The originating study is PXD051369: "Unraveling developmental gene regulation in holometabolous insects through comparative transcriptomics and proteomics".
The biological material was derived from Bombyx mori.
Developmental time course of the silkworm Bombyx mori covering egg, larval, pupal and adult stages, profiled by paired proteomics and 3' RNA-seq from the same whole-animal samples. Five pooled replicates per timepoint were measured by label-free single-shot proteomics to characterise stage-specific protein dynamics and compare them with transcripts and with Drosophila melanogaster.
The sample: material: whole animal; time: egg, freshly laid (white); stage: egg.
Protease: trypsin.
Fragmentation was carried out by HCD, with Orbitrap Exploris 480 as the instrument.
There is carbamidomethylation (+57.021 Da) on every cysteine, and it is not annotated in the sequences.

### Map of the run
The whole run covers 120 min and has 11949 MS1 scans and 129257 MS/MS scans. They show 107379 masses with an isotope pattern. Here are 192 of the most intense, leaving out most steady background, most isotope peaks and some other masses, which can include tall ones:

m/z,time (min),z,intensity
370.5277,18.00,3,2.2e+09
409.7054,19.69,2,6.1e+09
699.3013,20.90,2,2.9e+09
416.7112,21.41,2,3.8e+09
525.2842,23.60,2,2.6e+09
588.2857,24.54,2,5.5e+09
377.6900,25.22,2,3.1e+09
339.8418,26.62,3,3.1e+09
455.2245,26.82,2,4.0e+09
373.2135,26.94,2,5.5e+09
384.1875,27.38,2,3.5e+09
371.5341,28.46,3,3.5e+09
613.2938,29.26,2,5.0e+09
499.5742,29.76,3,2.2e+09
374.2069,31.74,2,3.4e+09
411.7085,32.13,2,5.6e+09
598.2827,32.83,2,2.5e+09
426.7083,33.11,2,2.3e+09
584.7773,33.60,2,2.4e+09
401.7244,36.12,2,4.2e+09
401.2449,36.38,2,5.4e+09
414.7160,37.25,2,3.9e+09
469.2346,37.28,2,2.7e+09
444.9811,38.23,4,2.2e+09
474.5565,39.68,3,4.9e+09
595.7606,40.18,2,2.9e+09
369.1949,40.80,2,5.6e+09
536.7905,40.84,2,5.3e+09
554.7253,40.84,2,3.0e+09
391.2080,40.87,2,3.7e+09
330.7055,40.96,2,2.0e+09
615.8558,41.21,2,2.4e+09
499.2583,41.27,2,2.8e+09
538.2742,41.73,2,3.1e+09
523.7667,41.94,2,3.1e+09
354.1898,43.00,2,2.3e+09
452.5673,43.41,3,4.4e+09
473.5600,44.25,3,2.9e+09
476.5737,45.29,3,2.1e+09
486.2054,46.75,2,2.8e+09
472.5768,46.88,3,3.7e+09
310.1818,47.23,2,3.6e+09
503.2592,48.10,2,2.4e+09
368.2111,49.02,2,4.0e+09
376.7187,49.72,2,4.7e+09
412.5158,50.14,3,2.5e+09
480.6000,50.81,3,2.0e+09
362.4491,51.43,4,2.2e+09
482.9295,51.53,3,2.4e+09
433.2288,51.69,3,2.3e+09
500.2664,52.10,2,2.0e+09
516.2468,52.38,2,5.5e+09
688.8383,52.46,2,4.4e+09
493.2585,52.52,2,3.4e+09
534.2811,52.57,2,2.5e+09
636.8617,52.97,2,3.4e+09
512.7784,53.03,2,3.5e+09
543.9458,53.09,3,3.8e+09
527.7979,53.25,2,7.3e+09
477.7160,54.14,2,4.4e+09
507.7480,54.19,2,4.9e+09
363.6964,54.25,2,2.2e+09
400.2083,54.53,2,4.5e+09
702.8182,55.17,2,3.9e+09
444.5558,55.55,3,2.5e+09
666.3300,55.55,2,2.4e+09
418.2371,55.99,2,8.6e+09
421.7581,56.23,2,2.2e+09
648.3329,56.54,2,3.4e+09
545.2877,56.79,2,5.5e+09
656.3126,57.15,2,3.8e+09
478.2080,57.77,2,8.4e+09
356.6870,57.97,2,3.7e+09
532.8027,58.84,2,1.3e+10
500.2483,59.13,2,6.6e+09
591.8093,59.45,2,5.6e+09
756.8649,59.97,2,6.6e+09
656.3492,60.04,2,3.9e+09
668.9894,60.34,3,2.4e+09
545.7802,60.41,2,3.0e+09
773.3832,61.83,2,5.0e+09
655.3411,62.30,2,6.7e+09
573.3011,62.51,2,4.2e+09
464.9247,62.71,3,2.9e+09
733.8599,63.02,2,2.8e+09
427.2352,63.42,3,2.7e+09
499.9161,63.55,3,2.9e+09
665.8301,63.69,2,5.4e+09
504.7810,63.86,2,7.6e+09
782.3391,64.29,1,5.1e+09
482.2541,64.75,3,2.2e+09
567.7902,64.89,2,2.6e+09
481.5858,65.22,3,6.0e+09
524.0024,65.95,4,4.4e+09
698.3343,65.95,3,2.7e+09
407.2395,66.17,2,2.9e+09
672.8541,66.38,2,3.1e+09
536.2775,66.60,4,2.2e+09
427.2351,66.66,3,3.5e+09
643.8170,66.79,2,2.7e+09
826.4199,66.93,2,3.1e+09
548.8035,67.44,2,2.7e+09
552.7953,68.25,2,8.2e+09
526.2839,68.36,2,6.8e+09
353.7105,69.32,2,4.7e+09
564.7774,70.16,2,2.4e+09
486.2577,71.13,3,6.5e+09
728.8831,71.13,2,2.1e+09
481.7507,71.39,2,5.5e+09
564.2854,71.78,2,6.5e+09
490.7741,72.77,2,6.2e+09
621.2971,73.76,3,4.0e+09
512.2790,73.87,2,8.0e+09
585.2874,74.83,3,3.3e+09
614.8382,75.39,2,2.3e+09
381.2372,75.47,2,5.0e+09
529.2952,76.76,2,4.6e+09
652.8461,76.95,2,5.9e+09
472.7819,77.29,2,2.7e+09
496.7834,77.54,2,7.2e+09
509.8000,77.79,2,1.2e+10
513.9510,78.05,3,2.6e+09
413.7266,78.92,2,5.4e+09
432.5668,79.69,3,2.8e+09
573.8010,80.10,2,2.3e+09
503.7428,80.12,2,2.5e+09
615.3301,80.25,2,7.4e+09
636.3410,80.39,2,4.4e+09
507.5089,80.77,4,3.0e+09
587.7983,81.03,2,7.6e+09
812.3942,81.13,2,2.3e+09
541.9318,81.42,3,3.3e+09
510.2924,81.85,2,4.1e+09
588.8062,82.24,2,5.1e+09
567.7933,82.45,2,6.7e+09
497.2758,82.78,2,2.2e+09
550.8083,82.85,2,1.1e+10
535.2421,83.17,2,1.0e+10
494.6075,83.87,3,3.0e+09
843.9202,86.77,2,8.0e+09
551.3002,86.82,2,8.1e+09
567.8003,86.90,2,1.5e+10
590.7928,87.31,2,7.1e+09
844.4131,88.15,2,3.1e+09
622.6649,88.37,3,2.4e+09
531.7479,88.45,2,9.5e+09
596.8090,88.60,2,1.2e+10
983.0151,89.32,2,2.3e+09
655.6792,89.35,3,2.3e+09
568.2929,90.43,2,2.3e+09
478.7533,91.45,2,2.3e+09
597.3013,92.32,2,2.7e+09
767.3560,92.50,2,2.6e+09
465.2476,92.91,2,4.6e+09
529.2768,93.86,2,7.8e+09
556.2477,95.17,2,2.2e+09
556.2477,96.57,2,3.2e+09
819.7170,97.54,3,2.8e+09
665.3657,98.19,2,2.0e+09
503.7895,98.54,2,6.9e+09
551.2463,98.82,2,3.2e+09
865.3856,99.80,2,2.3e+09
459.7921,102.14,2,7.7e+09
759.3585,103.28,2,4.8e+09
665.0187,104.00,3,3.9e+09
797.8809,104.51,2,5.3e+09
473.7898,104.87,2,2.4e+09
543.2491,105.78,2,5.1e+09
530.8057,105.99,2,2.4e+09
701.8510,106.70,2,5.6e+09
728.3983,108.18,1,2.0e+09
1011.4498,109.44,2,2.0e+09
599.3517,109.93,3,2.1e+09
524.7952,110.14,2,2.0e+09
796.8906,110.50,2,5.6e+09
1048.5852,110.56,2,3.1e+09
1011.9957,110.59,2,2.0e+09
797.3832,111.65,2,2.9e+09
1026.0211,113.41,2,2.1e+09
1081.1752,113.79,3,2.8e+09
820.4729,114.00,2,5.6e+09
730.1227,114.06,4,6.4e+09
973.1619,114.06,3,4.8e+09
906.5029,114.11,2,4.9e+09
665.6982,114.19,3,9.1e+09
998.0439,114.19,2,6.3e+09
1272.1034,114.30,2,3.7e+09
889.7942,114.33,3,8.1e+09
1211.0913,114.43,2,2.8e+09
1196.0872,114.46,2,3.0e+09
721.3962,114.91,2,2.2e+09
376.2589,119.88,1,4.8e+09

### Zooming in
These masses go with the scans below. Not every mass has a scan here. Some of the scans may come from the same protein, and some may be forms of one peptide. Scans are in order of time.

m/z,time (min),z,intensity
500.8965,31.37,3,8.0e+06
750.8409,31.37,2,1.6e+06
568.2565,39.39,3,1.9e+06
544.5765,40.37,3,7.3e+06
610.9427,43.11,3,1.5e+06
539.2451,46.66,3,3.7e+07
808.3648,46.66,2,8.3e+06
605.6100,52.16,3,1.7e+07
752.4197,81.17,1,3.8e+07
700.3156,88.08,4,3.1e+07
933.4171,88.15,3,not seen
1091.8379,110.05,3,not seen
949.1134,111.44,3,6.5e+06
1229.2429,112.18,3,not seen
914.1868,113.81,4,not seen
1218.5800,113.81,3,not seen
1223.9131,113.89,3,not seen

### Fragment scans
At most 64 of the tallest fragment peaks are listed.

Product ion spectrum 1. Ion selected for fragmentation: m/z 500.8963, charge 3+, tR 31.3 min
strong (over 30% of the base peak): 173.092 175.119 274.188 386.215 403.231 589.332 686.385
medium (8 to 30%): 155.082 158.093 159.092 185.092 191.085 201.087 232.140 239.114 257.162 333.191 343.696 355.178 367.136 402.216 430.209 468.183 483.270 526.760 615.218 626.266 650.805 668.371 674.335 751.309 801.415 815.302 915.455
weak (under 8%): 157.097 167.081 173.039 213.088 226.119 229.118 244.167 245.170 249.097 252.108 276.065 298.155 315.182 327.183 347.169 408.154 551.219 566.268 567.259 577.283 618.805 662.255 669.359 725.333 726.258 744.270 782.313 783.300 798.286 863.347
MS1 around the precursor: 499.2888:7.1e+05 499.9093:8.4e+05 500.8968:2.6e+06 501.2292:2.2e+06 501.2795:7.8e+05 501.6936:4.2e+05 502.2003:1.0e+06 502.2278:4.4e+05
Possible sequences:
* AEM[Oxidation]THNDPSVEVR, probability 99%
Ions assigned: int(PS-CO) (157.097) | y1-NH3 (158.093) | int(PS-H2O) (167.081) | a2 (173.092) | y1 (175.119) | int(PS) (185.092) | b2 (201.087) | int(DP) (213.088) | int(VE) (229.118) | int(TH) (239.114) | int(HN) (252.108) | y2-NH3 (257.162) | y2 (274.188) | y6++ (343.696) | int(HND) (367.136) | y3 (403.231) | b7++ (408.154) | int(THND) (468.183) | y9++ (526.760) | y10++ (577.283) | y5 (589.332) | y11-CH4SO++ (618.805) | y11++ (650.805) | y6-H2O (668.371) | y6-NH3 (669.359) | y6 (686.385) | y7 (801.415) | b7 (815.302) | y8 (915.455)

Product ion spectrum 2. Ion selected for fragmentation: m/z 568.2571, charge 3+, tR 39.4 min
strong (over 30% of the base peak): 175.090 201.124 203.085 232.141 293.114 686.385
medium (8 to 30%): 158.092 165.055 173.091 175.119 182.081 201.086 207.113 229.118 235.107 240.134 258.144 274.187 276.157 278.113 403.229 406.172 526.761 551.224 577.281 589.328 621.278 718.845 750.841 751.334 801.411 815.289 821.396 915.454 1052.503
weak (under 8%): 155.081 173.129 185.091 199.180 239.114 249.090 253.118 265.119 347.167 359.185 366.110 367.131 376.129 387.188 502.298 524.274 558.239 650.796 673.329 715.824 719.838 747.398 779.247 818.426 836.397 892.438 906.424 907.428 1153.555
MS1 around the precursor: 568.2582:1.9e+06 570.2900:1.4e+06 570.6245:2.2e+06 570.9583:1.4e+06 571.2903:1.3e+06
Relative to scan 1, this peptide measures about 202.08 Da heavier. Shared peaks include that scan's y3, y5, y6, y7, y8, y9++, y10++ and y11++.
Possible sequences:
* AMAEM[Oxidation]THNDPSVEVR, probability 99%
Ions assigned: y1-NH3 (158.092) | int(AE-CO) (173.091) | a2 (175.090) | y1 (175.119) | int(PS) (185.091) | int(AE) (201.086) | int(VE-CO) (201.124) | b2 (203.085) | int(VE) (229.118) | int(TH) (239.114) | int(M[Oxidation]T) (249.090) | y2 (274.187) | y3 (403.229) | y4 (502.298) | y9++ (526.761) | y10++ (577.281) | y5 (589.328) | y11++ (650.796) | y6 (686.385) | y13-CH4SO++ (718.845) | y13++ (750.841) | y7 (801.411) | y8 (915.454) | y9 (1052.503) | y10 (1153.555)

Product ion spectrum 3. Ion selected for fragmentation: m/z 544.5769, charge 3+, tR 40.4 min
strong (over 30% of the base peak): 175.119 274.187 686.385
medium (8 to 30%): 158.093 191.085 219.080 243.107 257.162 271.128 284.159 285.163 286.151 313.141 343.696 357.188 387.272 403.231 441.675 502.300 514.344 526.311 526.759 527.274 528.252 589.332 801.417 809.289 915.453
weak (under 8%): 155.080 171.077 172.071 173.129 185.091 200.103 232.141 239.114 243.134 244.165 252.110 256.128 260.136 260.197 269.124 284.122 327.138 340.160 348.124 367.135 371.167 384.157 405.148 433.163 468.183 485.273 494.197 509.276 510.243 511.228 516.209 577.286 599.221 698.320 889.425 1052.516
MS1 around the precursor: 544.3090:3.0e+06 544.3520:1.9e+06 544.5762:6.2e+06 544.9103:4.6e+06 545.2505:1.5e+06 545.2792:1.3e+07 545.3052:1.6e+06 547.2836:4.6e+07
Compared with scan 2, this peptide measures about 71.04 Da lighter. Recurring here: scan 2's y4, y5, y6, y7, y8, y9, y9++ and y10++.
Possible sequences:
* M[Oxidation]AEMTHNDPSVEVR, probability 98%
Ions assigned: b2-CH4SO (155.080) | y1-NH3 (158.093) | y1 (175.119) | int(PS) (185.091) | a2 (191.085) | b2 (219.080) | int(TH) (239.114) | int(HN) (252.110) | y2-NH3 (257.162) | y2 (274.187) | b3-CH4SO (284.122) | int(PSV) (284.159) | y6++ (343.696) | b3 (348.124) | int(HND) (367.135) | y3 (403.231) | int(THND) (468.183) | y4-NH3 (485.273) | y4 (502.300) | y9++ (526.759) | y10++ (577.286) | y5 (589.332) | y6 (686.385) | y12-H2O++ (698.320) | y7 (801.417) | y8 (915.453) | y9 (1052.516)

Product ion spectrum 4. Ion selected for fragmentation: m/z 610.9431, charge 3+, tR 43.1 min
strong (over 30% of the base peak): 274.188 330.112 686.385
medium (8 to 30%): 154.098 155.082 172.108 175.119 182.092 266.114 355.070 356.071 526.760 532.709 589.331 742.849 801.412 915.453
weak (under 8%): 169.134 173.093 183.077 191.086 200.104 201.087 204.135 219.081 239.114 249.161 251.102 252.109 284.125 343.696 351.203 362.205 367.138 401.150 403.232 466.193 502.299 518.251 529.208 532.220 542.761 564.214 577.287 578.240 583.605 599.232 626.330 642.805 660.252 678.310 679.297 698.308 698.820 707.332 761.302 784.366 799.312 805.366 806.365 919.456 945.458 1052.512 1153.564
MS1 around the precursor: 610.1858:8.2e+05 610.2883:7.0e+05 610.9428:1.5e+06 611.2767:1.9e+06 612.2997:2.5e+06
Against scan 2, this peptide measures about 128.06 Da heavier. Recurring here: scan 2's y5, y6, y7, y8, y9, y9++, y10 and y10++.
Possible sequences:
* QAM[Oxidation]AEMTHNDPSVEVR, probability 99%
Ions assigned: a2 (172.108) | int(AE-CO) (173.093) | y1 (175.119) | b2-H2O (182.092) | b2-NH3 (183.077) | int(AM[Oxidation]-CO) (191.086) | b2 (200.104) | int(AE) (201.087) | int(AM[Oxidation]) (219.081) | int(TH) (239.114) | int(HN) (252.109) | y2 (274.188) | b3-NH3 (330.112) | y6++ (343.696) | int(HND) (367.138) | b4-NH3 (401.150) | y3 (403.232) | y4 (502.299) | y9-NH3++ (518.251) | y9++ (526.760) | b5-H2O (529.208) | b10-H2O++ (564.214) | y10++ (577.287) | y5 (589.331) | y11++ (642.805) | b6-H2O (660.252) | y6 (686.385) | y12++ (707.332) | y13++ (742.849) | b7-H2O (761.302) | y7 (801.412) | y8 (915.453) | y9 (1052.512) | y10 (1153.564)

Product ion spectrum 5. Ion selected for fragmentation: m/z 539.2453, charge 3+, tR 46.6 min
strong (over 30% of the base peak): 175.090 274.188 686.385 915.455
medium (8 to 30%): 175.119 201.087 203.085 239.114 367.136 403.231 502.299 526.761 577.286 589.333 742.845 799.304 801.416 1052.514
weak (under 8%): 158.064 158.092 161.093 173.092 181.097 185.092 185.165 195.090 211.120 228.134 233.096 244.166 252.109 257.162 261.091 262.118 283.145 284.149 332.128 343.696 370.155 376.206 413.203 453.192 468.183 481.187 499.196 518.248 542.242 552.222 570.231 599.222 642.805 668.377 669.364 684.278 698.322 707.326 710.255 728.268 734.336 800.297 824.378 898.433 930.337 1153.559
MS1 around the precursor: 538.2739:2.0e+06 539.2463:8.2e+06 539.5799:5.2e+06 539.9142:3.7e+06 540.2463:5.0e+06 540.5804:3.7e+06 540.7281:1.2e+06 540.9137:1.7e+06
Relative to scan 3, the neutral mass is about 15.99 Da lighter. The peaks in common include that scan's y5, y6, y6++, y7, y8, y9, y9++ and y10++. Shifted by that mass: that scan's b2 to 203.085, b3 to 332.128.
Possible sequences:
* MAEMTHNDPSVEVR, probability 99%
Ions assigned: y1-NH3 (158.092) | int(AE-CO) (173.092) | a2 (175.090) | y1 (175.119) | int(PS) (185.092) | int(AE) (201.087) | b2 (203.085) | int(TH-CO) (211.120) | int(MT) (233.096) | int(TH) (239.114) | int(HN) (252.109) | y2-NH3 (257.162) | int(EM) (261.091) | y2 (274.188) | b3 (332.128) | y6++ (343.696) | int(HND) (367.136) | int(MTH) (370.155) | y3 (403.231) | int(PSVE) (413.203) | int(THND) (468.183) | int(EMTH) (499.196) | y4 (502.299) | y9-NH3++ (518.248) | y9++ (526.761) | y10++ (577.286) | y5 (589.333) | y11++ (642.805) | y6-H2O (668.377) | y6-NH3 (669.364) | y6 (686.385) | y12-H2O++ (698.322) | y12++ (707.326) | y13-NH3++ (734.336) | y13++ (742.845) | y7 (801.416) | y8-NH3 (898.433) | y8 (915.455) | b8 (930.337) | y9 (1052.514) | y10 (1153.559)

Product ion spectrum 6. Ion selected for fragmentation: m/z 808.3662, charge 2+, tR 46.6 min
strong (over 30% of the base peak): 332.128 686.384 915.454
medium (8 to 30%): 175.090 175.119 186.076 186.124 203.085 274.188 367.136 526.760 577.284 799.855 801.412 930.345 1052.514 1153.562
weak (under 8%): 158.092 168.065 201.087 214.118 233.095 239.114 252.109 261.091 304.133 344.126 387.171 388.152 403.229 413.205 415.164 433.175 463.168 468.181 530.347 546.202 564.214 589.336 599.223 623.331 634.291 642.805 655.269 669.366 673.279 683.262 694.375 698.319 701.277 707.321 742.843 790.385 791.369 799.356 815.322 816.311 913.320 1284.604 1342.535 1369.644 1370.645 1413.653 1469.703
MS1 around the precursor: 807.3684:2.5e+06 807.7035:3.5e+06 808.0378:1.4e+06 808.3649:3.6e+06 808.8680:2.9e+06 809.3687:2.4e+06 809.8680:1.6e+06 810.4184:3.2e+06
Same neutral mass as scan 5, in a different charge state and at about the same time. Shared peaks include that scan's y8, y9, y9++, y10, y10++, y11++, y12++ and y13++.
Possible sequences:
* MAEMTHNDPSVEVR, probability 99%
Ions assigned: y1-NH3 (158.092) | a2 (175.090) | y1 (175.119) | int(AE) (201.087) | b2 (203.085) | int(MT) (233.095) | int(TH) (239.114) | int(HN) (252.109) | int(EM) (261.091) | y2 (274.188) | a3 (304.133) | b3 (332.128) | int(HND) (367.136) | y3 (403.229) | int(PSVE) (413.205) | int(AEMT) (433.175) | b4 (463.168) | y9++ (526.760) | b5-H2O (546.202) | b5 (564.214) | y10++ (577.284) | y5 (589.336) | y11-NH3++ (634.291) | y11++ (642.805) | a6 (673.279) | b6-H2O (683.262) | y6 (686.384) | y12-H2O++ (698.319) | b6 (701.277) | y12++ (707.321) | y13++ (742.843) | parent-H2O++ (799.356) | parent-NH3++ (799.855) | y7 (801.412) | b7 (815.322) | b8-NH3 (913.320) | y8 (915.454) | b8 (930.345) | y9 (1052.514) | y10 (1153.562) | y11 (1284.604) | b12 (1342.535) | y12 (1413.653)

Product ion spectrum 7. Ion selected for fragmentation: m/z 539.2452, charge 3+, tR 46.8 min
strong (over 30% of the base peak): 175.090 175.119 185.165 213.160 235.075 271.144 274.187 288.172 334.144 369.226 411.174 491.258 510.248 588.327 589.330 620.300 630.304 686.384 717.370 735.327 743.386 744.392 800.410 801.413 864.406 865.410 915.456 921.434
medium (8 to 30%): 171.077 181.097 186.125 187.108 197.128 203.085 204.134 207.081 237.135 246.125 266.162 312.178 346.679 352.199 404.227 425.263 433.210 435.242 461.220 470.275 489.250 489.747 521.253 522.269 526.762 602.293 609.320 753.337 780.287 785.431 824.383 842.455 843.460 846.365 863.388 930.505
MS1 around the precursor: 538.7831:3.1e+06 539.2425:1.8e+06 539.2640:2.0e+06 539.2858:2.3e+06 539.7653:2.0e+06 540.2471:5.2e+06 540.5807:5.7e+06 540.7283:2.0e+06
The same precursor as scan 5 and at about the same time. Shared peaks include scan 5's b2, y1, y2, y5, y6, y7, y8 and y9++.
Possible sequences:
* MAEMTHNDPSVEVR, probability 99%
Ions assigned: a2 (175.090) | y1 (175.119) | b2 (203.085) | y2 (274.187) | y9++ (526.762) | y5 (589.330) | y6 (686.384) | y7 (801.413) | y8 (915.456)

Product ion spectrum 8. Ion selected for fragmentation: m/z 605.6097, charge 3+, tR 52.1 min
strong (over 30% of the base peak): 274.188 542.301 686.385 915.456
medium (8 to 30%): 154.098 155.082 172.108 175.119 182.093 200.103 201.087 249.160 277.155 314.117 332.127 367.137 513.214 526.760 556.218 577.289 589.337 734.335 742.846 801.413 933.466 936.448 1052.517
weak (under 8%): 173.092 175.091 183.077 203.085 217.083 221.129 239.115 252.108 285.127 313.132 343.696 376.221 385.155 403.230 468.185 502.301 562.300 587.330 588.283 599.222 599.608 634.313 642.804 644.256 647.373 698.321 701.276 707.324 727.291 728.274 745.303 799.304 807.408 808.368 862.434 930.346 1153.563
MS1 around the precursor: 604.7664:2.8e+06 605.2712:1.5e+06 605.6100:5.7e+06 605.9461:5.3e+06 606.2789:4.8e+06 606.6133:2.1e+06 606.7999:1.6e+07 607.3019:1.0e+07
Relative to scan 4, the neutral mass is about 16.00 Da lighter. Shared peaks include scan 4's y8, y9, y9++, y10, y10++, y11++, y12++ and y13++.
Possible sequences:
* QAMAEMTHNDPSVEVR, probability 99%
Ions assigned: a2 (172.108) | int(AE-CO) (173.092) | int(AM-CO) (175.091) | y1 (175.119) | b2-H2O (182.093) | b2-NH3 (183.077) | b2 (200.103) | int(AE) (201.087) | int(AM) (203.085) | int(TH) (239.115) | int(HN) (252.108) | y2 (274.188) | b3-H2O (313.132) | b3-NH3 (314.117) | int(MAE) (332.127) | y6++ (343.696) | int(HND) (367.137) | b4-NH3 (385.155) | y3 (403.230) | int(THND) (468.185) | y4 (502.301) | b5-H2O (513.214) | y9++ (526.760) | b10-H2O++ (556.218) | y10++ (577.289) | y5 (589.337) | parent-H2O+++ (599.608) | y11++ (642.804) | b6-H2O (644.256) | y6 (686.385) | y12-H2O++ (698.321) | y12++ (707.324) | y13-NH3++ (734.335) | y13++ (742.846) | b7-H2O (745.303) | y7 (801.413) | y14++ (808.368) | y8 (915.456) | y9 (1052.517) | y10 (1153.563)

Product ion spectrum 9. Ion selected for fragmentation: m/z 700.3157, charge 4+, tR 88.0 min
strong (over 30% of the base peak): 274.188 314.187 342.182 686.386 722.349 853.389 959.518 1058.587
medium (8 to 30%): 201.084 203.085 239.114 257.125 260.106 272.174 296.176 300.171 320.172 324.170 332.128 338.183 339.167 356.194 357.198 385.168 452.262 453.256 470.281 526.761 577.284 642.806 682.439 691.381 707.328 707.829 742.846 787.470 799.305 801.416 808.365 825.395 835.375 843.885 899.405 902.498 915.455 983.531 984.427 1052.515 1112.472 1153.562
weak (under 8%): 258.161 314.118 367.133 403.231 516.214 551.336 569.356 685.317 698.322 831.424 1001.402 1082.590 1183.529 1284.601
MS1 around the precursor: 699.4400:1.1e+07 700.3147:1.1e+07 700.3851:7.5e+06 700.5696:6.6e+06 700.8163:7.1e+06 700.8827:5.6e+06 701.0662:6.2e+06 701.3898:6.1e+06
Compared with scan 8, this peptide measures about 983.43 Da heavier. Recurring here: scan 8's y9, y9++, y10, y10++, y11++, y12++, y13++ and y14++. Shifted by that mass: scan 8's b2 to 1183.529 (b11 here).
Possible sequences:
* ISHPTGEMMQAMAEMTHNDPSVEVR, probability 99%
Ions assigned: int(AM) (203.085) | int(TH) (239.114) | int(MQ) (260.106) | y2 (274.188) | int(MAE-H2O) (314.118) | b3-H2O (320.172) | int(MAE) (332.128) | b3 (338.183) | y3 (403.231) | int(PTGEM) (516.214) | y9++ (526.761) | y10++ (577.284) | y11++ (642.806) | y6 (686.386) | y12-H2O++ (698.322) | y12++ (707.328) | y12++ isotope (707.829) | b7 (722.349) | y13++ (742.846) | y7 (801.416) | y14++ (808.365) | a8 (825.395) | b8-H2O (835.375) | y15++ (843.885) | b8 (853.389) | y16-NH3++ (899.405) | y8 (915.455) | b9 (984.427) | y9 (1052.515) | y10 (1153.562) | b11 (1183.529) | y11 (1284.601)

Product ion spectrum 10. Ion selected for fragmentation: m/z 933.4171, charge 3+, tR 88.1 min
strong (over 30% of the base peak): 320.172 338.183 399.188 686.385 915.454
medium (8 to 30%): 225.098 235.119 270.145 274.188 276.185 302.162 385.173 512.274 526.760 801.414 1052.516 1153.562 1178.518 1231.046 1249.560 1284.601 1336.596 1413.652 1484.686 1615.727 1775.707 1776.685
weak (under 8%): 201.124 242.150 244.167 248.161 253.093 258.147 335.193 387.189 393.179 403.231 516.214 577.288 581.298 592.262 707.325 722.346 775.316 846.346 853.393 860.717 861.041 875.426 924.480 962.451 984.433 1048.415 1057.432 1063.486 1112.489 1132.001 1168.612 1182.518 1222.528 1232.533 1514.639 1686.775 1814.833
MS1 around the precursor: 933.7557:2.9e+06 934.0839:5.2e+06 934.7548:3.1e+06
The same neutral mass as scan 9, in a different charge state and at about the same time. Recurring here: that scan's y7, y8, y9, y9++, y10, y10++, y11 and y12++.
Possible sequences:
* ISHPTGEMMQAMAEMTHNDPSVEVR, probability 99%
Ions assigned: b2 (201.124) | int(SH) (225.098) | int(HP) (235.119) | y2 (274.188) | b3-H2O (320.172) | b3 (338.183) | int(PTGE) (385.173) | int(DPSV) (399.188) | y3 (403.231) | int(PSVEV) (512.274) | int(PTGEM) (516.214) | y9++ (526.760) | y10++ (577.288) | b11++ (592.262) | y6 (686.385) | y12++ (707.325) | b7 (722.346) | y7 (801.414) | b8 (853.393) | y8 (915.454) | b9 (984.433) | b19-NH3++ (1048.415) | y9 (1052.516) | b10 (1112.489) | y20++ (1132.001) | y10 (1153.562) | y21++ (1182.518) | y22-NH3++ (1222.528) | y22++ (1231.046) | y11 (1284.601) | y12 (1413.652) | y13 (1484.686) | b14 (1514.639) | y14 (1615.727) | y15 (1686.775) | y16 (1814.833)

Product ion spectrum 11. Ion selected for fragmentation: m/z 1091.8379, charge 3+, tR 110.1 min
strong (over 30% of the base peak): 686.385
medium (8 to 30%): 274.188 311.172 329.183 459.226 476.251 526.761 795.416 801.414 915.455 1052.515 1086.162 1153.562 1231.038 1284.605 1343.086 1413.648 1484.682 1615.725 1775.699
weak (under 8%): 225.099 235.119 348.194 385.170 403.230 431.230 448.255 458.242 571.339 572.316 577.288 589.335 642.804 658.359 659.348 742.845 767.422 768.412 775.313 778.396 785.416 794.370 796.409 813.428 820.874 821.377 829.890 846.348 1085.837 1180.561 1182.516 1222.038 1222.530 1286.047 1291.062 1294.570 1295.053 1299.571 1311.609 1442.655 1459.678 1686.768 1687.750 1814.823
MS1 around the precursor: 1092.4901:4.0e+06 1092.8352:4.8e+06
Relative to scan 9, the neutral mass is about 475.26 Da heavier. The peaks in common include that scan's y8, y9, y9++, y10, y10++, y11, y11++ and y13++. Moved by the same mass: scan 9's b3 to 813.428 (b7 here), b9 to 1459.678 (b13 here).
Possible sequences:
* QSIFISHPTGEMMQAMAEMTHNDPSVEVR, probability 99%
Ions assigned: int(SH) (225.099) | int(HP) (235.119) | y2 (274.188) | b3-H2O (311.172) | b3 (329.183) | int(SIF) (348.194) | int(PTGE) (385.170) | y3 (403.230) | a4 (448.255) | b4-H2O (458.242) | b4-NH3 (459.226) | b4 (476.251) | y9++ (526.761) | b5-NH3 (572.316) | y10++ (577.288) | b5 (589.335) | y11++ (642.804) | b6-H2O (658.359) | b6-NH3 (659.348) | y6 (686.385) | y13++ (742.845) | b14++ (794.370) | b7-H2O (795.416) | y7 (801.414) | b7 (813.428) | b15-NH3++ (821.377) | b15++ (829.890) | y8 (915.455) | y9 (1052.515) | parent-H2O+++ (1085.837) | parent-NH3+++ (1086.162) | y10 (1153.562) | b11-NH3 (1180.561) | y21++ (1182.516) | y22-H2O++ (1222.038) | y22-NH3++ (1222.530) | y22++ (1231.038) | y11 (1284.605) | b23-NH3++ (1286.047) | y23-NH3++ (1291.062) | b23++ (1294.570) | y23++ (1299.571) | b12-NH3 (1311.609) | b24++ (1343.086) | y12 (1413.648) | b13-NH3 (1442.655) | b13 (1459.678) | y13 (1484.682) | y14 (1615.725) | y15 (1686.768) | y16 (1814.823)

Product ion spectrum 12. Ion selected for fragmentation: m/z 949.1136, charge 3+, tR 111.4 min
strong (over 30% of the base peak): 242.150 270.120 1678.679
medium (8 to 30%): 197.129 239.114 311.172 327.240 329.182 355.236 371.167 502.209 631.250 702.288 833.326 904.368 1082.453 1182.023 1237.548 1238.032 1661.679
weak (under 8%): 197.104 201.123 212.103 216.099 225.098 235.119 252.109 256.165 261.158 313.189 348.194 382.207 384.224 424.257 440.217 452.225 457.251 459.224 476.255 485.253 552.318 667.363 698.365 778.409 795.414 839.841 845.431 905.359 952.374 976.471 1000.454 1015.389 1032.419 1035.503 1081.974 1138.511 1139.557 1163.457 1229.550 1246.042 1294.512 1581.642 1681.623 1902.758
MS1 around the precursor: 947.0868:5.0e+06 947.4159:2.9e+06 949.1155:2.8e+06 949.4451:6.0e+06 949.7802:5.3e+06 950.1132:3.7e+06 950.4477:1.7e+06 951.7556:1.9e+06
Possible sequences:
* VAAIQSIFISHPTGEMMQAMAEMTHN, probability 99%
Ions assigned: int(SH-CO) (197.104) | int(SI) (201.123) | int(QS) (216.099) | int(SH) (225.098) | int(HP) (235.119) | int(TH) (239.114) | b3 (242.150) | y2-H2O (252.109) | int(AAI) (256.165) | int(IF) (261.158) | y2 (270.120) | int(IQS-H2O) (311.172) | int(AIQ) (313.189) | a4 (327.240) | int(IQS) (329.182) | int(SIF) (348.194) | b4 (355.236) | y3 (371.167) | int(AAIQ) (384.224) | int(FISH) (485.253) | y4 (502.209) | b6-H2O (552.318) | y5 (631.250) | y6 (702.288) | y7 (833.326) | y15++ (839.841) | y8 (904.368) | y9-NH3 (1015.389) | y9 (1032.419) | y19++ (1081.974) | y20++ (1138.511) | y10 (1163.457) | y21++ (1182.023) | b23-NH3++ (1229.550) | y22-NH3++ (1237.548) | y22++ (1246.042) | y11 (1294.512) | y14 (1581.642) | y15 (1678.679) | y17 (1902.758)

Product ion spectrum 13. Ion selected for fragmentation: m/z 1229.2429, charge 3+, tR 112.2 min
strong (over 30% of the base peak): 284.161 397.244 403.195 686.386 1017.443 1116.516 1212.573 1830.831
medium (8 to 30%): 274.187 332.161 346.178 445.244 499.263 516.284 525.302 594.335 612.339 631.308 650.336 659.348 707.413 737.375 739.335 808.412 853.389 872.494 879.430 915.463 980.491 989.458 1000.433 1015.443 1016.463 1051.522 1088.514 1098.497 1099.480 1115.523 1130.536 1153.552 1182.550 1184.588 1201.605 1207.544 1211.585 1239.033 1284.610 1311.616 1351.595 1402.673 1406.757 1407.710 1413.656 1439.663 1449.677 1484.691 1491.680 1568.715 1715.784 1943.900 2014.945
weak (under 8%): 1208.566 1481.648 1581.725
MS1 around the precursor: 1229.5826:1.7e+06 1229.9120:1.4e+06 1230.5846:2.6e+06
Possible sequences:
* [Acetyl]-VAAIQSIFISHPTGEMMQAM[Oxidation]AEMTHNDPSVEVR, probability 25%
* [Acetyl]-VAAIQSIFISHPTGEMM[Oxidation]QAMAEMTHNDPSVEVR, probability 10%
* [Acetyl]-VAAIQSIFISHPTGEM[Oxidation]MQAMAEMTHNDPSVEVR, probability 5%
Ions assigned (top candidate): y2 (274.187) | b3 (284.161) | b4 (397.244) | b5 (525.302) | b6-H2O (594.335) | b6 (612.339) | y6 (686.386) | b7-H2O (707.413) | b8 (872.494) | y8 (915.463) | y10 (1153.552) | y22++ (1239.033) | y11 (1284.610) | y12 (1413.656) | y13 (1484.691) | b27-H2O++ (1491.680) | y16 (1830.831)

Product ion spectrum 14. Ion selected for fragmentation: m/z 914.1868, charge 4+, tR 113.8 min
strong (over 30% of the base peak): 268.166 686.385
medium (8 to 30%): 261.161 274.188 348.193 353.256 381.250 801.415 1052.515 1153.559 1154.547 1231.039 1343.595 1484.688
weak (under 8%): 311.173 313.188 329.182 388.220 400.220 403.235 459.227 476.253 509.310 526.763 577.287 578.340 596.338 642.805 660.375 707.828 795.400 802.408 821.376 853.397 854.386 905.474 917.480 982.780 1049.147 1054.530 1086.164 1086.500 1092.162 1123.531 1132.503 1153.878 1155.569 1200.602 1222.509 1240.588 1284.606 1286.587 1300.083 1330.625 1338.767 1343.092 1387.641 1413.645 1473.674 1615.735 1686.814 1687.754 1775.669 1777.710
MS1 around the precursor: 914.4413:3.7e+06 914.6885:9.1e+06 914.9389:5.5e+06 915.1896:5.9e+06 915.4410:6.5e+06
Against scan 11, this peptide measures about 380.23 Da heavier. Shared peaks include that scan's y10, y10++, y11, y11++, y12, y13, y14 and y22++.
Possible sequences:
* [Delta:H(2)C(2)]-VAAIQSIFISHPTGEMMQAMAEMTHNDPSVEVR, probability 90%
Ions assigned: int(IF) (261.161) | b3 (268.166) | y2 (274.188) | int(IQS-H2O) (311.173) | int(AIQ) (313.188) | int(IQS) (329.182) | int(SIF) (348.193) | a4 (353.256) | b4 (381.250) | int(AIQS) (400.220) | y3 (403.235) | int(QSIF) (476.253) | b5 (509.310) | y9++ (526.763) | y10++ (577.287) | b6 (596.338) | y11++ (642.805) | y6 (686.385) | y7 (801.415) | y28+++ (1049.147) | y9 (1052.515) | y10 (1153.559) | y22++ (1231.039) | y11 (1284.606) | y24++ (1343.092) | y24++ isotope (1343.595) | y12 (1413.645) | y13 (1484.688) | y14 (1615.735)

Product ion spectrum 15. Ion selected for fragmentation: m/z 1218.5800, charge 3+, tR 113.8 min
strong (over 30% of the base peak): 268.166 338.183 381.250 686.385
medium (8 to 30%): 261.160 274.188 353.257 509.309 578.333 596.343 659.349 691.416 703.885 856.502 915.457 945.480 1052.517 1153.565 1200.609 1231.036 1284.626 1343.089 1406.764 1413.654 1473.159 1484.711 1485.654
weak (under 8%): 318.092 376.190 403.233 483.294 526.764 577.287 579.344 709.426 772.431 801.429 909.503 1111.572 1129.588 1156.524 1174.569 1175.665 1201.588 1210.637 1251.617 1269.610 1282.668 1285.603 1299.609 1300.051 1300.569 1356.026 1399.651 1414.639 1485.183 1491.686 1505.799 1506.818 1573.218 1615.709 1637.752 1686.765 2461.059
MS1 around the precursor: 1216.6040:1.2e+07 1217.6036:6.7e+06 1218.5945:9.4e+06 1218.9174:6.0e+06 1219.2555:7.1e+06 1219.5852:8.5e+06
Same neutral mass as scan 14, at another charge and at about the same time. Recurring here: scan 14's y9, y9++, y10, y10++, y12, y14, y22++ and y24++.
Possible sequences:
* [Delta:H(2)C(2)]-VAAIQSIFISHPTGEMMQAMAEMTHNDPSVEVR, probability 90%
Ions assigned: int(IF) (261.160) | b3 (268.166) | y2 (274.188) | int(ISH) (338.183) | a4 (353.257) | b4 (381.250) | y3 (403.233) | b5 (509.309) | y9++ (526.764) | y10++ (577.287) | b6-H2O (578.333) | b6 (596.343) | y6 (686.385) | b7-H2O (691.416) | b7 (709.426) | b8 (856.502) | y8 (915.457) | y9 (1052.517) | y10 (1153.565) | b11-H2O (1175.665) | y22++ (1231.036) | y24++ (1343.089) | y12 (1413.654) | y26++ (1473.159) | y28++ (1573.218) | y14 (1615.709) | y15 (1686.765) | y22 (2461.059)

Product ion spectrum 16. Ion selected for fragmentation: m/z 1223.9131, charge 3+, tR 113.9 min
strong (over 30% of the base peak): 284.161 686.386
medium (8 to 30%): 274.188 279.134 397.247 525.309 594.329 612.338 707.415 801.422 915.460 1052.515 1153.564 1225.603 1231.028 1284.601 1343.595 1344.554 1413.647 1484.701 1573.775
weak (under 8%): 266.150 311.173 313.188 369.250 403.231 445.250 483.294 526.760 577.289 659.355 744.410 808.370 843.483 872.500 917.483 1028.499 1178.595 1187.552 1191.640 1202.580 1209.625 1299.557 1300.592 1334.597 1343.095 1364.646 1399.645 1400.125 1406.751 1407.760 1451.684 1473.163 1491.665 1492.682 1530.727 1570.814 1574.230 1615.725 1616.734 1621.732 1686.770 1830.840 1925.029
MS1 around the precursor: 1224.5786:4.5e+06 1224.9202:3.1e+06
Relative to scan 15, the neutral mass is about 16.00 Da heavier. The peaks in common include that scan's y10, y10++, y12, y14, y15, y22++, y24++ and y26++. Moved by the same mass: that scan's b3 to 284.161, b4 to 397.247, b5 to 525.309, b6 to 612.338, b8 to 872.500.
Possible sequences:
* [Acetyl]-VAAIQSIFISHPTGEMMQAMAEMTHNDPSVEVR, probability 90%
Ions assigned: b3-H2O (266.150) | y2 (274.188) | b3 (284.161) | int(AIQ) (313.188) | a4 (369.250) | b4 (397.247) | y3 (403.231) | b5 (525.309) | y9++ (526.760) | y10++ (577.289) | b6-H2O (594.329) | b6 (612.338) | y6 (686.386) | b7-H2O (707.415) | y7 (801.422) | y14++ (808.370) | b8 (872.500) | y8 (915.460) | y9 (1052.515) | y10 (1153.564) | b11-H2O (1191.640) | y22++ (1231.028) | y11 (1284.601) | y23++ (1299.557) | b24-H2O++ (1300.592) | y24++ (1343.095) | y24++ isotope (1343.595) | y25++ (1399.645) | b13 (1407.760) | y12 (1413.647) | y26++ (1473.163) | y13 (1484.701) | b27++ (1492.682) | y14 (1615.725) | y14 isotope (1616.734) | y15 (1686.770)

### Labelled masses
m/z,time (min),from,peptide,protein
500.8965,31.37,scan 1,AEM[Oxidation]THNDPSVEVR,VG
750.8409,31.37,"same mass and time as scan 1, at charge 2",AEM[Oxidation]THNDPSVEVR,VG
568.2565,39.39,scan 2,AMAEM[Oxidation]THNDPSVEVR,VG
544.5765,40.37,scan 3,M[Oxidation]AEMTHNDPSVEVR,VG
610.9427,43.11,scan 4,QAM[Oxidation]AEMTHNDPSVEVR,VG
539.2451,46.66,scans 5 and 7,MAEMTHNDPSVEVR,VG
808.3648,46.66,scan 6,MAEMTHNDPSVEVR,VG
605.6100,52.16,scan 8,QAMAEMTHNDPSVEVR,VG
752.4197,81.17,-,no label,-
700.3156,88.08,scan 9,ISHPTGEMMQAMAEMTHNDPSVEVR,VG
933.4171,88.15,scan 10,ISHPTGEMMQAMAEMTHNDPSVEVR,VG
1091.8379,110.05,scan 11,QSIFISHPTGEMMQAMAEMTHNDPSVEVR,VG
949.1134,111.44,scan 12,VAAIQSIFISHPTGEMMQAMAEMTHN,VG
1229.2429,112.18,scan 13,[Acetyl]-VAAIQSIFISHPTGEMMQAM[Oxidation]AEMTHNDPSVEVR (only a guess),"VG, if the peptide is right"
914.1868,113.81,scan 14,[Delta:H(2)C(2)]-VAAIQSIFISHPTGEMMQAMAEMTHNDPSVEVR,VG
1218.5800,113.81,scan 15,[Delta:H(2)C(2)]-VAAIQSIFISHPTGEMMQAMAEMTHNDPSVEVR,VG
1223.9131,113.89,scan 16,[Acetyl]-VAAIQSIFISHPTGEMMQAMAEMTHNDPSVEVR,VG

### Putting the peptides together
- Scans 1, 2, 3, 4, 5, 6, 7, 8, 9, 10, 11, 12, 14, 15 and 16: 8 peptides of Vitellogenin (VG, Q27309). These scans cover residues 705-737 of its 1782 residues. Scan 13 may belong here too.